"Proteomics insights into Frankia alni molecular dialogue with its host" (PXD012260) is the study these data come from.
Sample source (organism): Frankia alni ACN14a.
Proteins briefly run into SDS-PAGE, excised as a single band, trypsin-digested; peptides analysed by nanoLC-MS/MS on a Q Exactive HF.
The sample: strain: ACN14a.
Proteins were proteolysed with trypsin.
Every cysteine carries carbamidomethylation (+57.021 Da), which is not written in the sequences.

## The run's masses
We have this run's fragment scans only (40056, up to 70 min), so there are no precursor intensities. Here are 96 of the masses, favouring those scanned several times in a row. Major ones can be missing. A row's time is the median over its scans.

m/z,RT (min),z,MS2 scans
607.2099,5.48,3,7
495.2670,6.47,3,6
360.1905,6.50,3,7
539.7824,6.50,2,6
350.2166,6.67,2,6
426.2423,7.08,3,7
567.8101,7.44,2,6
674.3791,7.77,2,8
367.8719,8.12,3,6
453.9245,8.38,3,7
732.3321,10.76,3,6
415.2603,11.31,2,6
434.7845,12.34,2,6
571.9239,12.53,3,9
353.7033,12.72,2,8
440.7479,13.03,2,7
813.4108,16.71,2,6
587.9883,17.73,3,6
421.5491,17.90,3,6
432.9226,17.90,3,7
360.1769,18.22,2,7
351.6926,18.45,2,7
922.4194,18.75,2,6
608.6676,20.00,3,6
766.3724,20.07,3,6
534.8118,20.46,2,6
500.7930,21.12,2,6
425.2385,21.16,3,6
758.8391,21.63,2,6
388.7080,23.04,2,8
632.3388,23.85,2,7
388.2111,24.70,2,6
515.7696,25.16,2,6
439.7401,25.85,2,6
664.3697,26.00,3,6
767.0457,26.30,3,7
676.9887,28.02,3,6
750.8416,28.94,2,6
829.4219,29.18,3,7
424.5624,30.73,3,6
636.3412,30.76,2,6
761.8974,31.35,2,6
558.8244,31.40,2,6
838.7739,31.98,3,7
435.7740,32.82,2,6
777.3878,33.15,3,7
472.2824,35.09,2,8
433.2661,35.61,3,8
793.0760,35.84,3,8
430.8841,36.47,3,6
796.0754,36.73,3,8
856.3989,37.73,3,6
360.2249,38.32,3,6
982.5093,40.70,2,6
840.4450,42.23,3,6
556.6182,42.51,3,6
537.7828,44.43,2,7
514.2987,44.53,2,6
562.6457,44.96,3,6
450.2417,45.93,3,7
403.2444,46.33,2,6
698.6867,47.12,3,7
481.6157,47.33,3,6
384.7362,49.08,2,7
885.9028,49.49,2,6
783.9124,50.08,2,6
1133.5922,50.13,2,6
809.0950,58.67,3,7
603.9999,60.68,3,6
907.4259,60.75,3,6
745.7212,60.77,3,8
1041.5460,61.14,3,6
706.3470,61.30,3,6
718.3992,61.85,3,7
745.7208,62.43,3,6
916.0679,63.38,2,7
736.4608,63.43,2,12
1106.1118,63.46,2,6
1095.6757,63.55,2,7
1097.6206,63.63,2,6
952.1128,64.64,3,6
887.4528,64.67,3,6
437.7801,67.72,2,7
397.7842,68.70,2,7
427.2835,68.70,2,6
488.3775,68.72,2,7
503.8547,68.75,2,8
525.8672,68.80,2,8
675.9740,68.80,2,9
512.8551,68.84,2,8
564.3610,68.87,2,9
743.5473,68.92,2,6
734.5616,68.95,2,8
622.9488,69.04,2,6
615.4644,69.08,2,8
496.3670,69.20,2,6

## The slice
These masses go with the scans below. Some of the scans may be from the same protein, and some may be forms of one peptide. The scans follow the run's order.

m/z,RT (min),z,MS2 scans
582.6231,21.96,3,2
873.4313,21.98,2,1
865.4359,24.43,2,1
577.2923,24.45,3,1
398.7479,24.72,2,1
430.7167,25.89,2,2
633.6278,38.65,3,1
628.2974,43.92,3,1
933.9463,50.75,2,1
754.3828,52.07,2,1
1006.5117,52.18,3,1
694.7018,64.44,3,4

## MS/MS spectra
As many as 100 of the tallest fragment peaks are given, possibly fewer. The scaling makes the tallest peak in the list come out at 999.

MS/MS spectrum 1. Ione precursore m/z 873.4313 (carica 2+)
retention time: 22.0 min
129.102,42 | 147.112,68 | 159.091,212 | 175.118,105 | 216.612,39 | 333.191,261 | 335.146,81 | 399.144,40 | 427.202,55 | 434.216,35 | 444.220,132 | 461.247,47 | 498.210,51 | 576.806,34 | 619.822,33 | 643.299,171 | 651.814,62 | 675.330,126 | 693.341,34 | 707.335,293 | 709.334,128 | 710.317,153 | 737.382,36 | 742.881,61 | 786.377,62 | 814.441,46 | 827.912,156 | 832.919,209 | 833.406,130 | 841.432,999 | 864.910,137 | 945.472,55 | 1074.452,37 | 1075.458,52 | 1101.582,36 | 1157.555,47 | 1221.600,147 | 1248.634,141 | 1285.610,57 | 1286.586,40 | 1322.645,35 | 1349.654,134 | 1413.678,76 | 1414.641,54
Assigned peaks: 147.112 is y1 +K, 333.191 is y2 +W, 461.247 is y3 +Q, 945.472 is y8, 1101.582 is y9 +R, 1248.634 is y10 +F, 742.881 is y12++ +HV, 399.144 is b3 +M(ox)NH, 498.210 is b4 +V, 1157.555 is b10, 1285.610 is b11 +Q, 643.299 is b11++, 1413.678 is b12 +Q, 707.335 is b12++, 129.102 is y1-H2O, 444.220 is y3-NH3, 335.146 is b3-CH4SO, 434.216 is b4-CH4SO, 737.382 is b6-CH4SO, 1221.600 is b11-CH4SO, 841.432 is prec-CH4SO++, 864.910 is prec-NH3++, 159.091 is imm(W)
Possible sequences:
1. M(ox)NHVFRPTSAQQWK 99%

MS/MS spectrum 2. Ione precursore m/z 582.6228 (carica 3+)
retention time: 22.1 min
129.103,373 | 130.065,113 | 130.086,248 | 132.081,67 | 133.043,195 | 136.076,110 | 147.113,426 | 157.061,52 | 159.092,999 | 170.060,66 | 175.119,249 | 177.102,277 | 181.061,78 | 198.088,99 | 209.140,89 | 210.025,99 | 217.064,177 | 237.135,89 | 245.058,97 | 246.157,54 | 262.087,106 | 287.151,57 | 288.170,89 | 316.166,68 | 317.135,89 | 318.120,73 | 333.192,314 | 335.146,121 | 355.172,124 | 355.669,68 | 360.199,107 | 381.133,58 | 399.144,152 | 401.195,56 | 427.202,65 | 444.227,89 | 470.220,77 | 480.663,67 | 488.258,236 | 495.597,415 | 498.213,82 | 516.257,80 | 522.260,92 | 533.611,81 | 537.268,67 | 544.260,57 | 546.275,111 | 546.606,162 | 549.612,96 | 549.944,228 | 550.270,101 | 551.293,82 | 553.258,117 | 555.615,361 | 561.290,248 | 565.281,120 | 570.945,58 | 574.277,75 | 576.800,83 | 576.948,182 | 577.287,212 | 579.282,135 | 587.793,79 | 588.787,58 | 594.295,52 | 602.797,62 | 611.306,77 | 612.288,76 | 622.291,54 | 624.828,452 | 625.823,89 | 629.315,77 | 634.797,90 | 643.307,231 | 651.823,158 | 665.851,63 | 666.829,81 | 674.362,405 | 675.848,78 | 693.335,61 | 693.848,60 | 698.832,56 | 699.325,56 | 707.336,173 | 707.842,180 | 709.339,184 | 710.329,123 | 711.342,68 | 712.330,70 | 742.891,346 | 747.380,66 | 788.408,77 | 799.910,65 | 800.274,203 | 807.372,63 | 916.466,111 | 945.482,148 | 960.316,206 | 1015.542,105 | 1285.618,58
Same neutral mass as scan 1, in a different charge state and at about the same time. The peaks in common include scan 1's b4, b11, b11++, b12++, y1, y2, y8 and y12++.
Assigned peaks: 147.113 is y1 +K, 333.192 is y2 +W, 747.380 is y6, 945.482 is y8 +PT, 551.293 is y9++ +R, 624.828 is y10++ +F, 674.362 is y11++ +V, 742.891 is y12++ +H, 495.597 is y12+++, 799.910 is y13++ +N, 533.611 is y13+++, 262.087 is b2 +M(ox)N, 399.144 is b3 +H, 498.213 is b4 +V, 401.195 is b6++ +FR, 579.282 is b10++, 1285.618 is b11 +Q, 643.307 is b11++, 707.336 is b12++ +Q, 129.103 is y1-H2O, 130.086 is y1-NH3, 316.166 is y2-NH3, 444.227 is y3-NH3, 665.851 is y11-NH3++, 198.088 is b2-CH4SO, 245.058 is b2-NH3, 335.146 is b3-CH4SO, 381.133 is b3-H2O, 634.797 is b11-NH3++, 698.832 is b12-NH3++, 470.220 is a4, 561.290 is prec-CH4SO+++, 576.948 is prec-NH3+++, 159.092 is imm(W), 577.287 is prec-NH3+++ iso1, 707.842 is b12++ iso1
Possible sequences:
1. M(ox)NHVFRPTSAQQWK 99%

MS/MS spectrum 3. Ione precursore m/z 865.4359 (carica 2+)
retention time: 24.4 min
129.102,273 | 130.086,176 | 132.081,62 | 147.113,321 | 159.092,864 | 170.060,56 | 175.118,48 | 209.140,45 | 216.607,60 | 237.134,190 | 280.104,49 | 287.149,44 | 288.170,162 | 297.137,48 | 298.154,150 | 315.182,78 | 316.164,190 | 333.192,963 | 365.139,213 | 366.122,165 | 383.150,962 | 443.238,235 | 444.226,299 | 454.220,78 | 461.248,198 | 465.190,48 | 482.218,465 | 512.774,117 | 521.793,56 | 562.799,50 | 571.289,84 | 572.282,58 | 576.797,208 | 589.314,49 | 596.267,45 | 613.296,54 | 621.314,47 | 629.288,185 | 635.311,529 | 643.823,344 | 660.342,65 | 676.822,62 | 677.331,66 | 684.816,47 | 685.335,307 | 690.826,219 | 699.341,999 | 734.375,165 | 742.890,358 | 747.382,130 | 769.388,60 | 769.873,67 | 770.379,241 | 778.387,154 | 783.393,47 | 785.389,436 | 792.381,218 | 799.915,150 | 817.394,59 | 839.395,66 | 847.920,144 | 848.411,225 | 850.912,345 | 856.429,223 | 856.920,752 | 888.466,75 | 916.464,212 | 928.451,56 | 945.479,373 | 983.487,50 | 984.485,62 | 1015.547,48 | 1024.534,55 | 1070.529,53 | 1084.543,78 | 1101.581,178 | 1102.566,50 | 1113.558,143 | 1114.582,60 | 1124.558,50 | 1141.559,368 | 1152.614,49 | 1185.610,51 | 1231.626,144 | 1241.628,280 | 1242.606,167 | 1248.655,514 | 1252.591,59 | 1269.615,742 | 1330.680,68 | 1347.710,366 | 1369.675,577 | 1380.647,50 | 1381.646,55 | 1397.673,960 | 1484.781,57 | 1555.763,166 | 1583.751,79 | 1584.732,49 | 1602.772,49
Compared with scan 2, the neutral mass is about 15.99 Da lighter. Shared peaks include that scan's y1, y2, y6, y8, y12++ and y13++. Shifted by that mass, divided by the ion's charge: that scan's b3 to 383.150, b4 to 482.218, b10++ to 571.289, b11 to 1269.615, b11++ to 635.311.
Assigned peaks: 147.113 is y1 +K, 333.192 is y2 +W, 461.248 is y3 +Q, 589.314 is y4 +Q, 660.342 is y5 +A, 747.382 is y6 +S, 945.479 is y8 +PT, 1101.581 is y9 +R, 1248.655 is y10 +F, 1347.710 is y11 +V, 1484.781 is y12 +H, 742.890 is y12++, 799.915 is y13++ +N, 383.150 is b3 +MNH, 482.218 is b4 +V, 629.288 is b5 +F, 785.389 is b6 +R, 983.487 is b8 +PT, 1070.529 is b9 +S, 1141.559 is b10 +A, 571.289 is b10++, 1269.615 is b11 +Q, 635.311 is b11++, 1397.673 is b12 +Q, 699.341 is b12++, 1583.751 is b13 +W, 792.381 is b13++, 129.102 is y1-H2O, 130.086 is y1-NH3, 315.182 is y2-H2O, 316.164 is y2-NH3, 443.238 is y3-H2O, 444.226 is y3-NH3, 572.282 is y4-NH3, 928.451 is y8-NH3, 1084.543 is y9-NH3, 1231.626 is y10-NH3, 1330.680 is y11-NH3, 734.375 is y12-NH3++, 365.139 is b3-H2O, 366.122 is b3-NH3, 465.190 is b4-NH3, 1252.591 is b11-NH3, 1380.647 is b12-NH3, 690.826 is b12-NH3++, 454.220 is a4, 1113.558 is a10, 1241.628 is a11, 1369.675 is a12, 1555.763 is a13, 856.429 is prec-H2O++, 856.920 is prec-NH3++, 209.140 is internal-HV-CO, 237.134 is internal-HV, 613.296 is internal-PTSAQQ, 159.092 is imm(W), 1381.646 is b12-NH3 iso1
Possible sequences:
1. MNHVFRPTSAQQWK 99%

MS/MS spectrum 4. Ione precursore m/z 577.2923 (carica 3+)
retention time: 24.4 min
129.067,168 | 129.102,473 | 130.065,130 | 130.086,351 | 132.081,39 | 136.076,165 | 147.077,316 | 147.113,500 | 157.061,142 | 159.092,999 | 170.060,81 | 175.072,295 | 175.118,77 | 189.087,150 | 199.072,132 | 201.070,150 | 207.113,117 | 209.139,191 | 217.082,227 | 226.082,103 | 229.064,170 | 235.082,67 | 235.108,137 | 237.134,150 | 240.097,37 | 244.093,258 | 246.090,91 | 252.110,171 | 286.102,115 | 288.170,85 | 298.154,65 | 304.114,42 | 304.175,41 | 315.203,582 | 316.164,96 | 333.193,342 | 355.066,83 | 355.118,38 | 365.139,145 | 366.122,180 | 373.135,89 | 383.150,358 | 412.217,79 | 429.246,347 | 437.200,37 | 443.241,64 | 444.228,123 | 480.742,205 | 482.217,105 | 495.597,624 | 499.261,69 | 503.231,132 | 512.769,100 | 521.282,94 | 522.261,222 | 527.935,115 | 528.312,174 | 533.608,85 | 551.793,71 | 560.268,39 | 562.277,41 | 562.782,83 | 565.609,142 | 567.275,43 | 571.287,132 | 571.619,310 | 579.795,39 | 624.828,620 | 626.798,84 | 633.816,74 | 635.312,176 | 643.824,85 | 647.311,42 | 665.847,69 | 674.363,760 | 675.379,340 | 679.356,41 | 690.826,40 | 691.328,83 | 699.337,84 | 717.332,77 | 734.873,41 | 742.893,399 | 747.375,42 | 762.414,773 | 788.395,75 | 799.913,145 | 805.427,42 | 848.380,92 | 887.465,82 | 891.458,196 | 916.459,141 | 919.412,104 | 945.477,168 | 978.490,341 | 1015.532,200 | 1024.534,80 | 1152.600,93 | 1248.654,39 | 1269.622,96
The same neutral mass as scan 3, at another charge and at about the same time. Recurring here: scan 3's b12++, y1, y2, y6, y8, y10, y12++ and y13++.
Assigned peaks: 147.113 is y1 +K, 333.193 is y2 +W, 747.375 is y6, 945.477 is y8 +PT, 1248.654 is y10 +FR, 624.828 is y10++, 674.363 is y11++ +V, 742.893 is y12++ +H, 495.597 is y12+++, 799.913 is y13++ +N, 533.608 is y13+++, 246.090 is b2 +MN, 383.150 is b3 +H, 482.217 is b4 +V, 571.287 is b10++, 1269.622 is b11 +Q, 635.312 is b11++, 699.337 is b12++ +Q, 129.102 is y1-H2O, 130.086 is y1-NH3, 316.164 is y2-NH3, 443.241 is y3-H2O, 444.228 is y3-NH3, 665.847 is y11-NH3++, 229.064 is b2-NH3, 365.139 is b3-H2O, 366.122 is b3-NH3, 562.277 is b10-H2O++, 626.798 is b11-NH3++, 690.826 is b12-NH3++, 571.619 is prec-NH3+++, 159.092 is imm(W)
Possible sequences:
1. MNHVFRPTSAQQWK 99%

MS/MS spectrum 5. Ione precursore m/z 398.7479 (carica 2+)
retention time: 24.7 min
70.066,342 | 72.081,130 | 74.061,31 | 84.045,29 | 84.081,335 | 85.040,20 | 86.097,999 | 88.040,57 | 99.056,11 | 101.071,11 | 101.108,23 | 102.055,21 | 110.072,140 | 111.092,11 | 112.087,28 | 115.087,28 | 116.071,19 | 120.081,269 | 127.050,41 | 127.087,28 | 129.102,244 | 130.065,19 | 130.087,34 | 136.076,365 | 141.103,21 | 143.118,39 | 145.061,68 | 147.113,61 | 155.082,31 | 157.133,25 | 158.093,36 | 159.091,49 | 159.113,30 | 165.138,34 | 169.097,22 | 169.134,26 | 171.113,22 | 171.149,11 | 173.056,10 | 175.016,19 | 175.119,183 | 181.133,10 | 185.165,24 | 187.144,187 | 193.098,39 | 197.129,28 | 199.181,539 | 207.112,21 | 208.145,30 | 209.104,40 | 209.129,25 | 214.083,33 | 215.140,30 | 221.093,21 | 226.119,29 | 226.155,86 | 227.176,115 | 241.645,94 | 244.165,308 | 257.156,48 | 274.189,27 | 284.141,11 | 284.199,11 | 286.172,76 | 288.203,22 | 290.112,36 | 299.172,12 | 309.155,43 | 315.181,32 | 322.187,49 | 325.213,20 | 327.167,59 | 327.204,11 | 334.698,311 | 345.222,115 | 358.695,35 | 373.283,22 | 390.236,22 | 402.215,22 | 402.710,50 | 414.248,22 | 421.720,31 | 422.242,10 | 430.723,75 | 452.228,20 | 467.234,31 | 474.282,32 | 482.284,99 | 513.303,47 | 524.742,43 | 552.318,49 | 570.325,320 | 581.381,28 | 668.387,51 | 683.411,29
Assigned peaks: 147.113 is y1 +K, 244.165 is y2 +P, 513.303 is y5 +PAT, 257.156 is y5++, 570.325 is y6 +G, 683.411 is y7 +L, 227.176 is b2 +LL, 284.199 is b3 +G, 129.102 is y1-H2O, 130.087 is y1-NH3, 226.155 is y2-H2O, 327.204 is y3-H2O, 552.318 is y6-H2O, 199.181 is a2, 390.236 is prec-NH3++, 226.119 is internal-GPA, 327.167 is internal-GPAT, 70.066 is imm(P), 74.061 is imm(T), 84.081 is imm(K-NH3), 86.097 is imm(L/I), 101.108 is imm(K)
Possible sequences:
1. LLGPATPK 90%

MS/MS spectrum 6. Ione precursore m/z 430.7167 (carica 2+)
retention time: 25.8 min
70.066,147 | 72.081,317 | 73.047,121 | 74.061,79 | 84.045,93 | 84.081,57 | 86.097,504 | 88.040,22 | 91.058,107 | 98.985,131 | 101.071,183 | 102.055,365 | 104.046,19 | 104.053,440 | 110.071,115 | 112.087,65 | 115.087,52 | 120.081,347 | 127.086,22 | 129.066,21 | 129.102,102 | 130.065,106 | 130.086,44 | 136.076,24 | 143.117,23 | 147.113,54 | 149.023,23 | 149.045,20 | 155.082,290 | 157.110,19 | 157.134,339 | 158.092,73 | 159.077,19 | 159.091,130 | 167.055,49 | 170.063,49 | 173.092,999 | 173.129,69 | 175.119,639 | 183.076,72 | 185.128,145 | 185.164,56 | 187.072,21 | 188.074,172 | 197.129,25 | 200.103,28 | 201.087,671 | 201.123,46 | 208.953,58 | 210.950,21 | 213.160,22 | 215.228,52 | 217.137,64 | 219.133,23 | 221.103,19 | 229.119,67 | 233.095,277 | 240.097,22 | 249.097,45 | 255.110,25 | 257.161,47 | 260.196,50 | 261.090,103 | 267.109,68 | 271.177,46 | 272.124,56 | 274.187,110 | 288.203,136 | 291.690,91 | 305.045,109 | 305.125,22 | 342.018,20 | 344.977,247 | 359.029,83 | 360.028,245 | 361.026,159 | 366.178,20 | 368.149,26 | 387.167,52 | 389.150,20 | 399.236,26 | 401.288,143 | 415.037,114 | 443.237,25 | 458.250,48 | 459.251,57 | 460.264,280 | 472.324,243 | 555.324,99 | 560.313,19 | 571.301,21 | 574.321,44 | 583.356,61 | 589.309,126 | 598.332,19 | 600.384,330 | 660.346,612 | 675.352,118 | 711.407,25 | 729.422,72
Assigned peaks: 175.119 is y1 +R, 274.187 is y2 +V, 460.264 is y3 +W, 589.309 is y4 +E, 660.346 is y5 +A, 201.087 is b2 +AE, 272.124 is b3 +A, 157.110 is y1-H2O, 158.092 is y1-NH3, 257.161 is y2-NH3, 443.237 is y3-NH3, 571.301 is y4-H2O, 183.076 is b2-H2O, 173.092 is a2, 387.167 is internal-AEW, 72.081 is imm(V), 84.045 is imm(E-H2O), 102.055 is imm(E), 112.087 is imm(R-NH3), 159.091 is imm(W)
Possible sequences:
1. AEAEWVR 98%

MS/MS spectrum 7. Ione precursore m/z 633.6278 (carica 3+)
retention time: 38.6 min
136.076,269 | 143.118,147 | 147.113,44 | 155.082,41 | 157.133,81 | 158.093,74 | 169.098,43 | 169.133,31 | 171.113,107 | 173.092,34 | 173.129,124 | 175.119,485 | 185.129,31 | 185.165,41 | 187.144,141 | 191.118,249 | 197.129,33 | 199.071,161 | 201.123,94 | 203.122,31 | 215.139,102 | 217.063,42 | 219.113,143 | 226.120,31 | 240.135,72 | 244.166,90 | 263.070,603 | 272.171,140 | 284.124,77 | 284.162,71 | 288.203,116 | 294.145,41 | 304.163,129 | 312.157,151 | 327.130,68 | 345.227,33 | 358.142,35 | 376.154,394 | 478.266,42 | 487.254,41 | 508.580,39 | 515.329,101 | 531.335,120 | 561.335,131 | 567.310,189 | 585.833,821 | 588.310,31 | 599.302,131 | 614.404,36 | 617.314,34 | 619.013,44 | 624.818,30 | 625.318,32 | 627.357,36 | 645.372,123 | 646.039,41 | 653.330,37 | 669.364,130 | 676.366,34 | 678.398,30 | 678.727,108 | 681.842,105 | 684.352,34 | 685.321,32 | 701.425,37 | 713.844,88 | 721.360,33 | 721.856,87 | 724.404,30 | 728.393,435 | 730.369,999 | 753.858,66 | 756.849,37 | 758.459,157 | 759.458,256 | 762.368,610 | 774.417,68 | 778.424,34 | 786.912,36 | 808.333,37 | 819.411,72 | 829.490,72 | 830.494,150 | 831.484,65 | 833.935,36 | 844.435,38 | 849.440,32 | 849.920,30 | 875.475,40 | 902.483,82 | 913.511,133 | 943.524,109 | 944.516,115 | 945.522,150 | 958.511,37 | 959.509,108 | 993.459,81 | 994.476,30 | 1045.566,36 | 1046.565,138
Assigned peaks: 175.119 is y1 +R, 531.335 is y4 +SLR, 599.302 is y10++, 685.321 is y12++ +GD, 713.844 is y13++ +G, 762.368 is y14++ +P, 508.580 is y14+++, 263.070 is b2 +M(ox)D, 376.154 is b3 +L, 158.093 is y1-NH3, 567.310 is y10-CH4SO++, 653.330 is y12-CH4SO++, 681.842 is y13-CH4SO++, 730.369 is y14-CH4SO++, 753.858 is y14-NH3++, 199.071 is b2-CH4SO, 312.157 is b3-CH4SO, 358.142 is b3-H2O, 327.130 is internal-PGGD, 136.076 is imm(Y)
Possible sequences:
1. M(ox)DLPGGDAGLM(ox)YDSLRR 90%
Apparently also in the isolation window: AFTDAGSVAVVAR (2+), giving 219.113 is b2, 345.227 is y3, 515.329 is y5, 701.425 is y7, 829.490 is y9, 944.516 is y10, 1045.566 is y11

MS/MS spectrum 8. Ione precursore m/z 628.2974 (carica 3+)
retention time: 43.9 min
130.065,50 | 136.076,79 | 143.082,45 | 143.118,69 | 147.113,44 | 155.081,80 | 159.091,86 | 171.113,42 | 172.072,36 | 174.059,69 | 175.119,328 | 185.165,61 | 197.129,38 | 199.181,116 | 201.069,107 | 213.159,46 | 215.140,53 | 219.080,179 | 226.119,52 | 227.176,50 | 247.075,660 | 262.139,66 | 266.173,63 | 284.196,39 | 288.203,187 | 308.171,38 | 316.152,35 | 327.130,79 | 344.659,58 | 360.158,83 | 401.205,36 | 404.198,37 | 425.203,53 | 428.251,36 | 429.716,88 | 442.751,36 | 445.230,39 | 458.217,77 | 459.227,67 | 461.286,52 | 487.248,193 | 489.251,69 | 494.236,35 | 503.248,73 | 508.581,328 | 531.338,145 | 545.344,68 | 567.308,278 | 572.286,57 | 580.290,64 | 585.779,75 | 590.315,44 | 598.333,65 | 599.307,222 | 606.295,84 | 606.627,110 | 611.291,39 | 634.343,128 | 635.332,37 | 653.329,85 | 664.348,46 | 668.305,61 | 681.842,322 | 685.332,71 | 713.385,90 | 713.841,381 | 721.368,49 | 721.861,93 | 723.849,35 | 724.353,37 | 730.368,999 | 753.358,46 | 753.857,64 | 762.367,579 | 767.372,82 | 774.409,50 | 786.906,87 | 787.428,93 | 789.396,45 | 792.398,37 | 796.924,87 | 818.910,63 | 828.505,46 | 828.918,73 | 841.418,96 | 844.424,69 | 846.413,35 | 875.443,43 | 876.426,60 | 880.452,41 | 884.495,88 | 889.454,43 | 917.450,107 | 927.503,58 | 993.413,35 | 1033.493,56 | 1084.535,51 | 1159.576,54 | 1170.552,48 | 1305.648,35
Relative to scan 7, the neutral mass is about 15.99 Da lighter. Shared peaks include scan 7's y1, y4, y10++, y12++, y13++, y14++ and y14+++. Moved by the same mass: that scan's b2 to 247.075, b3 to 360.158.
Assigned peaks: 175.119 is y1 +R, 531.338 is y4 +SLR, 266.173 is y4++, 599.307 is y10++, 685.332 is y12++ +GD, 713.841 is y13++ +G, 762.367 is y14++ +P, 508.581 is y14+++, 818.910 is y15++ +L, 876.426 is y16++ +D, 247.075 is b2 +MD, 360.158 is b3 +L, 792.398 is y6-NH3, 567.308 is y10-CH4SO++, 1305.648 is y12-CH4SO, 653.329 is y12-CH4SO++, 681.842 is y13-CH4SO++, 730.368 is y14-CH4SO++, 753.358 is y14-H2O++, 753.857 is y14-NH3++, 786.906 is y15-CH4SO++, 844.424 is y16-CH4SO++, 219.080 is a2, 316.152 is internal-DSL, 327.130 is internal-PGGD, 136.076 is imm(Y)
Possible sequences:
1. MDLPGGDAGLM(ox)YDSLRR 99%

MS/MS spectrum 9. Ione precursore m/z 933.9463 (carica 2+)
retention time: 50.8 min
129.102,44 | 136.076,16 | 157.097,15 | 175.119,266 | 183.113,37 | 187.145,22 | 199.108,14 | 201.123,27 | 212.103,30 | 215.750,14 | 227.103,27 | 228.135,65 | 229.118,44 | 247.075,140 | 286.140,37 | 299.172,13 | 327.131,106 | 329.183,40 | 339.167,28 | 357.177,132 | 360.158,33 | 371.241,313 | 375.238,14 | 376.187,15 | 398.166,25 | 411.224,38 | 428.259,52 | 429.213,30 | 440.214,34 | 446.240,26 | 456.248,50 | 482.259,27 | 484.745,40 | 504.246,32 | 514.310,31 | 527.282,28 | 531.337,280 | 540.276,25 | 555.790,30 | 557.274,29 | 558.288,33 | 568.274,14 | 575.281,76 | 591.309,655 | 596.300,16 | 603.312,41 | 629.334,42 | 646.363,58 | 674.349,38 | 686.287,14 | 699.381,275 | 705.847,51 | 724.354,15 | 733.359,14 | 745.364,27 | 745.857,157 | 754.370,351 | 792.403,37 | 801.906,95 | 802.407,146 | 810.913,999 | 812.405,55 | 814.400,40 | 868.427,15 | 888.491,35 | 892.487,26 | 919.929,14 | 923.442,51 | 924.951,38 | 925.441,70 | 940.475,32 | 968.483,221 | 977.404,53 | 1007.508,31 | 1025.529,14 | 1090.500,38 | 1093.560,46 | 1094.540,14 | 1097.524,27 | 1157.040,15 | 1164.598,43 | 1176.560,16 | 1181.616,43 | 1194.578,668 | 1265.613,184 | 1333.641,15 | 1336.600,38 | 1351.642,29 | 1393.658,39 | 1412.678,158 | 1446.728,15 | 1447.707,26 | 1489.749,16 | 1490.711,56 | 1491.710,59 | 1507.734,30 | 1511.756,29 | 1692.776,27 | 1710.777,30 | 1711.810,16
Relative to scan 8, the neutral mass is about 15.99 Da lighter. The peaks in common include scan 8's b2, b3, y1 and y4. Moved by the same mass, divided by the ion's charge: scan 8's y10++ to 591.309, y13++ to 705.847, y14++ to 754.370, y15++ to 810.913, y16++ to 868.427.
Assigned peaks: 175.119 is y1 +R, 531.337 is y4 +SLR, 646.363 is y5 +D, 940.475 is y7 +MY, 527.282 is y8++ +L, 555.790 is y9++ +G, 1181.616 is y10 +A, 591.309 is y10++, 705.847 is y13++ +GGD, 1507.734 is y14 +P, 754.370 is y14++, 810.913 is y15++ +L, 868.427 is y16++ +D, 247.075 is b2 +MD, 360.158 is b3 +L, 686.287 is b7, 1692.776 is b16, 514.310 is y4-NH3, 629.334 is y5-NH3, 792.403 is y6-NH3, 923.442 is y7-NH3, 1393.658 is y13-NH3, 1490.711 is y14-NH3, 745.364 is y14-H2O++, 745.857 is y14-NH3++, 801.906 is y15-H2O++, 802.407 is y15-NH3++, 925.441 is prec-NH3++, 183.113 is internal-SL-H2O, 201.123 is internal-SL, 212.103 is internal-PGG, 229.118 is internal-DL, 327.131 is internal-PGGD, 357.177 is internal-DAGL, 398.166 is internal-PGGDA, 136.076 is imm(Y), 1491.710 is y14-NH3 iso1
Possible sequences:
1. MDLPGGDAGLMYDSLRR 99%

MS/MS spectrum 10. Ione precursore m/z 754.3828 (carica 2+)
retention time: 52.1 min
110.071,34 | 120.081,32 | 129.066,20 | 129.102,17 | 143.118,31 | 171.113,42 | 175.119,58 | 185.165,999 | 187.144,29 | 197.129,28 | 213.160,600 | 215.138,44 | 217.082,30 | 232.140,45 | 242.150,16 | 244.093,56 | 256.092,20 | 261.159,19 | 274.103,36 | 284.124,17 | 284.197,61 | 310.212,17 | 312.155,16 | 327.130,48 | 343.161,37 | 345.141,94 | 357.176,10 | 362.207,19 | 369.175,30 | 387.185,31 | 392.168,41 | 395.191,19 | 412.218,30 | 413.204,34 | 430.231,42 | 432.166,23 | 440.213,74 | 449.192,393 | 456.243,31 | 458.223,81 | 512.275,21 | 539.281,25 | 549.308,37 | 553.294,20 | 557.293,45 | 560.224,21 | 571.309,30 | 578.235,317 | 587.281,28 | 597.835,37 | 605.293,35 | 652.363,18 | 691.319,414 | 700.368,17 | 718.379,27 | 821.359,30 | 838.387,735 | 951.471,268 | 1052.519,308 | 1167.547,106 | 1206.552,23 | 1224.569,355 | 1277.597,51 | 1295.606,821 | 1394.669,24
Assigned peaks: 175.119 is y1 +R, 232.140 is y2 +G, 392.168 is y3 +C, 449.192 is y4 +G, 578.235 is y5 +E, 691.319 is y6 +L, 838.387 is y7 +F, 951.471 is y8 +L, 1052.519 is y9 +T, 1167.547 is y10 +D, 1224.569 is y11 +G, 1295.606 is y12 +A, 1394.669 is y13 +V, 213.160 is b2 +LV, 284.197 is b3 +A, 456.243 is b5 +GD, 557.293 is b6 +T, 432.166 is y4-NH3, 560.224 is y5-H2O, 821.359 is y7-NH3, 1206.552 is y11-H2O, 1277.597 is y12-H2O, 539.281 is b6-H2O, 652.363 is b7-H2O, 185.165 is a2, 129.066 is internal-AG, 143.118 is internal-VA-CO, 171.113 is internal-VA, 187.144 is internal-TL-CO, 197.129 is internal-TL-H2O, 215.138 is internal-TL, 217.082 is internal-DT, 244.093 is internal-AGD, 256.092 is internal-GDT-H2O, 261.159 is internal-LF, 274.103 is internal-GDT, 343.161 is internal-VAGD, 345.141 is internal-AGDT, 362.207 is internal-TLF, 387.185 is internal-GDTL, 120.081 is imm(F)
Possible sequences:
1. LVAGDTLFLEGCGR 99%

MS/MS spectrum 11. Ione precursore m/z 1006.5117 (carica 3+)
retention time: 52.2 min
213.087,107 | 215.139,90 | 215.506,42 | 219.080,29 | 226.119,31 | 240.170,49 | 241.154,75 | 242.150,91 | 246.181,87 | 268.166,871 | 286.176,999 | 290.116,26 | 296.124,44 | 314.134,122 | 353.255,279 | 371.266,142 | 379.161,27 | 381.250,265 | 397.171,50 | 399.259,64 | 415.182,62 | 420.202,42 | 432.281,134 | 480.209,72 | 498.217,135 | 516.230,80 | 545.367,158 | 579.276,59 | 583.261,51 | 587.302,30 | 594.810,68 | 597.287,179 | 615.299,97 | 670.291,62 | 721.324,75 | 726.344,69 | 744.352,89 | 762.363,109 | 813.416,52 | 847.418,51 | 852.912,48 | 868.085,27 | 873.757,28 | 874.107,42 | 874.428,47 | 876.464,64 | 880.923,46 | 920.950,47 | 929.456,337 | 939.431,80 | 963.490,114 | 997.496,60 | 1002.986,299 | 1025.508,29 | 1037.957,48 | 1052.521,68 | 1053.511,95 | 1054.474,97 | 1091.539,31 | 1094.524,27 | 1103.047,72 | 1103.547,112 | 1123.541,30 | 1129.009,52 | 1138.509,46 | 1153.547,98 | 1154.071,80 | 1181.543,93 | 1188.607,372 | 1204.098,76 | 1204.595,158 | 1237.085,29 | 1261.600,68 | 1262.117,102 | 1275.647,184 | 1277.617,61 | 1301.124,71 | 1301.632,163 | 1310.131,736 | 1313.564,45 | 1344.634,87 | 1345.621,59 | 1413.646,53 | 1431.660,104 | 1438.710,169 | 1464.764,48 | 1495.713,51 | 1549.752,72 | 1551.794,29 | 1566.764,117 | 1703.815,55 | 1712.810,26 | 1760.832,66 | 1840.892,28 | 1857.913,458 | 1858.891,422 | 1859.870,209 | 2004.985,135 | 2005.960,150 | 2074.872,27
Assigned peaks: 246.181 is y2 +VK, 432.281 is y4 +SV, 545.367 is y5 +L, 876.464 is y8 +SED, 963.490 is y9 +S, 1091.539 is y10 +Q, 1188.607 is y11 +P, 594.810 is y11++, 1275.647 is y12 +S, 1438.710 is y13 +Y, 1566.764 is y14 +Q, 1703.815 is y15 +H, 1760.832 is y16 +G, 880.923 is y16++, 1857.913 is y17 +P, 929.456 is y17++, 2004.985 is y18 +F, 1002.986 is y18++, 1052.521 is y19++ +V, 1103.047 is y20++ +T, 1153.547 is y21++ +T, 1204.098 is y22++ +T, 1261.600 is y23++ +D, 1310.131 is y24++ +P, 286.176 is b3 +LAT, 399.259 is b4 +L, 1237.085 is b23++, 1549.752 is y14-NH3, 1840.892 is y17-NH3, 920.950 is y17-NH3++, 1094.524 is y20-NH3++, 1301.124 is y24-H2O++, 1301.632 is y24-NH3++, 268.166 is b3-H2O, 381.250 is b4-H2O, 371.266 is a4, 213.087 is internal-PD, 215.139 is internal-TL, 226.119 is internal-PQ, 296.124 is internal-PDT-H2O, 314.134 is internal-PDT, 379.161 is internal-QYS, 415.182 is internal-PDTT, 420.202 is internal-PGHQ, 516.230 is internal-PDTTT, 583.261 is internal-PGHQY, 615.299 is internal-PDTTTV, 670.291 is internal-PGHQYS, 1103.547 is y20++ iso1, 1204.595 is y22++ iso1
Possible sequences:
1. LATLPDTTTVFPGHQYSPQSSEDLSVVK 99%

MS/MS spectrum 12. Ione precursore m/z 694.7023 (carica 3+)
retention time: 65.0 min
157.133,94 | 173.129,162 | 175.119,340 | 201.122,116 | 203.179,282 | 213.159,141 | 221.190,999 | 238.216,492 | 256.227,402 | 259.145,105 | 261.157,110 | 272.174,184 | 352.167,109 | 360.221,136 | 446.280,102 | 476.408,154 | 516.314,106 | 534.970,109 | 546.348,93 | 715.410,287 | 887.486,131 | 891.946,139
Assigned peaks: nothing assigned
Possible sequences: not identified

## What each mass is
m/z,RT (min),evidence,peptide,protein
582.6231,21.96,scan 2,M(ox)NHVFRPTSAQQWK,Metallo-beta-lactamase domain-containing protein (Q0RPB6)
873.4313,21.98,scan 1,M(ox)NHVFRPTSAQQWK,Metallo-beta-lactamase domain-containing protein (Q0RPB6)
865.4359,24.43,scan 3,MNHVFRPTSAQQWK,Metallo-beta-lactamase domain-containing protein (Q0RPB6)
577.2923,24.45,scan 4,MNHVFRPTSAQQWK,Metallo-beta-lactamase domain-containing protein (Q0RPB6)
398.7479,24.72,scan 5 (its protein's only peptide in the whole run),LLGPATPK,Winged helix DNA-binding domain-containing protein (Q0RI83) (rests on one peptide)
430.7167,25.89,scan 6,AEAEWVR,Metallo-beta-lactamase domain-containing protein (Q0RPB6)
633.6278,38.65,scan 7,M(ox)DLPGGDAGLM(ox)YDSLRR,Metallo-beta-lactamase domain-containing protein (Q0RPB6)
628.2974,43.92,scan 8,MDLPGGDAGLM(ox)YDSLRR,Metallo-beta-lactamase domain-containing protein (Q0RPB6)
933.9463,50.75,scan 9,MDLPGGDAGLMYDSLRR,Metallo-beta-lactamase domain-containing protein (Q0RPB6)
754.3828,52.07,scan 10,LVAGDTLFLEGCGR,Metallo-beta-lactamase domain-containing protein (Q0RPB6)
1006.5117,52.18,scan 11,LATLPDTTTVFPGHQYSPQSSEDLSVVK,Metallo-beta-lactamase domain-containing protein (Q0RPB6)
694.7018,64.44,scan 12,no label,-

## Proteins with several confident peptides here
- Scans 1, 2, 3, 4, 6, 7, 8, 9, 10 and 11: 5 peptides of Metallo-beta-lactamase domain-containing protein (FRAAL1967, Q0RPB6). These scans cover residues 105-111, 158-216 and 218-231 of its 237 residues.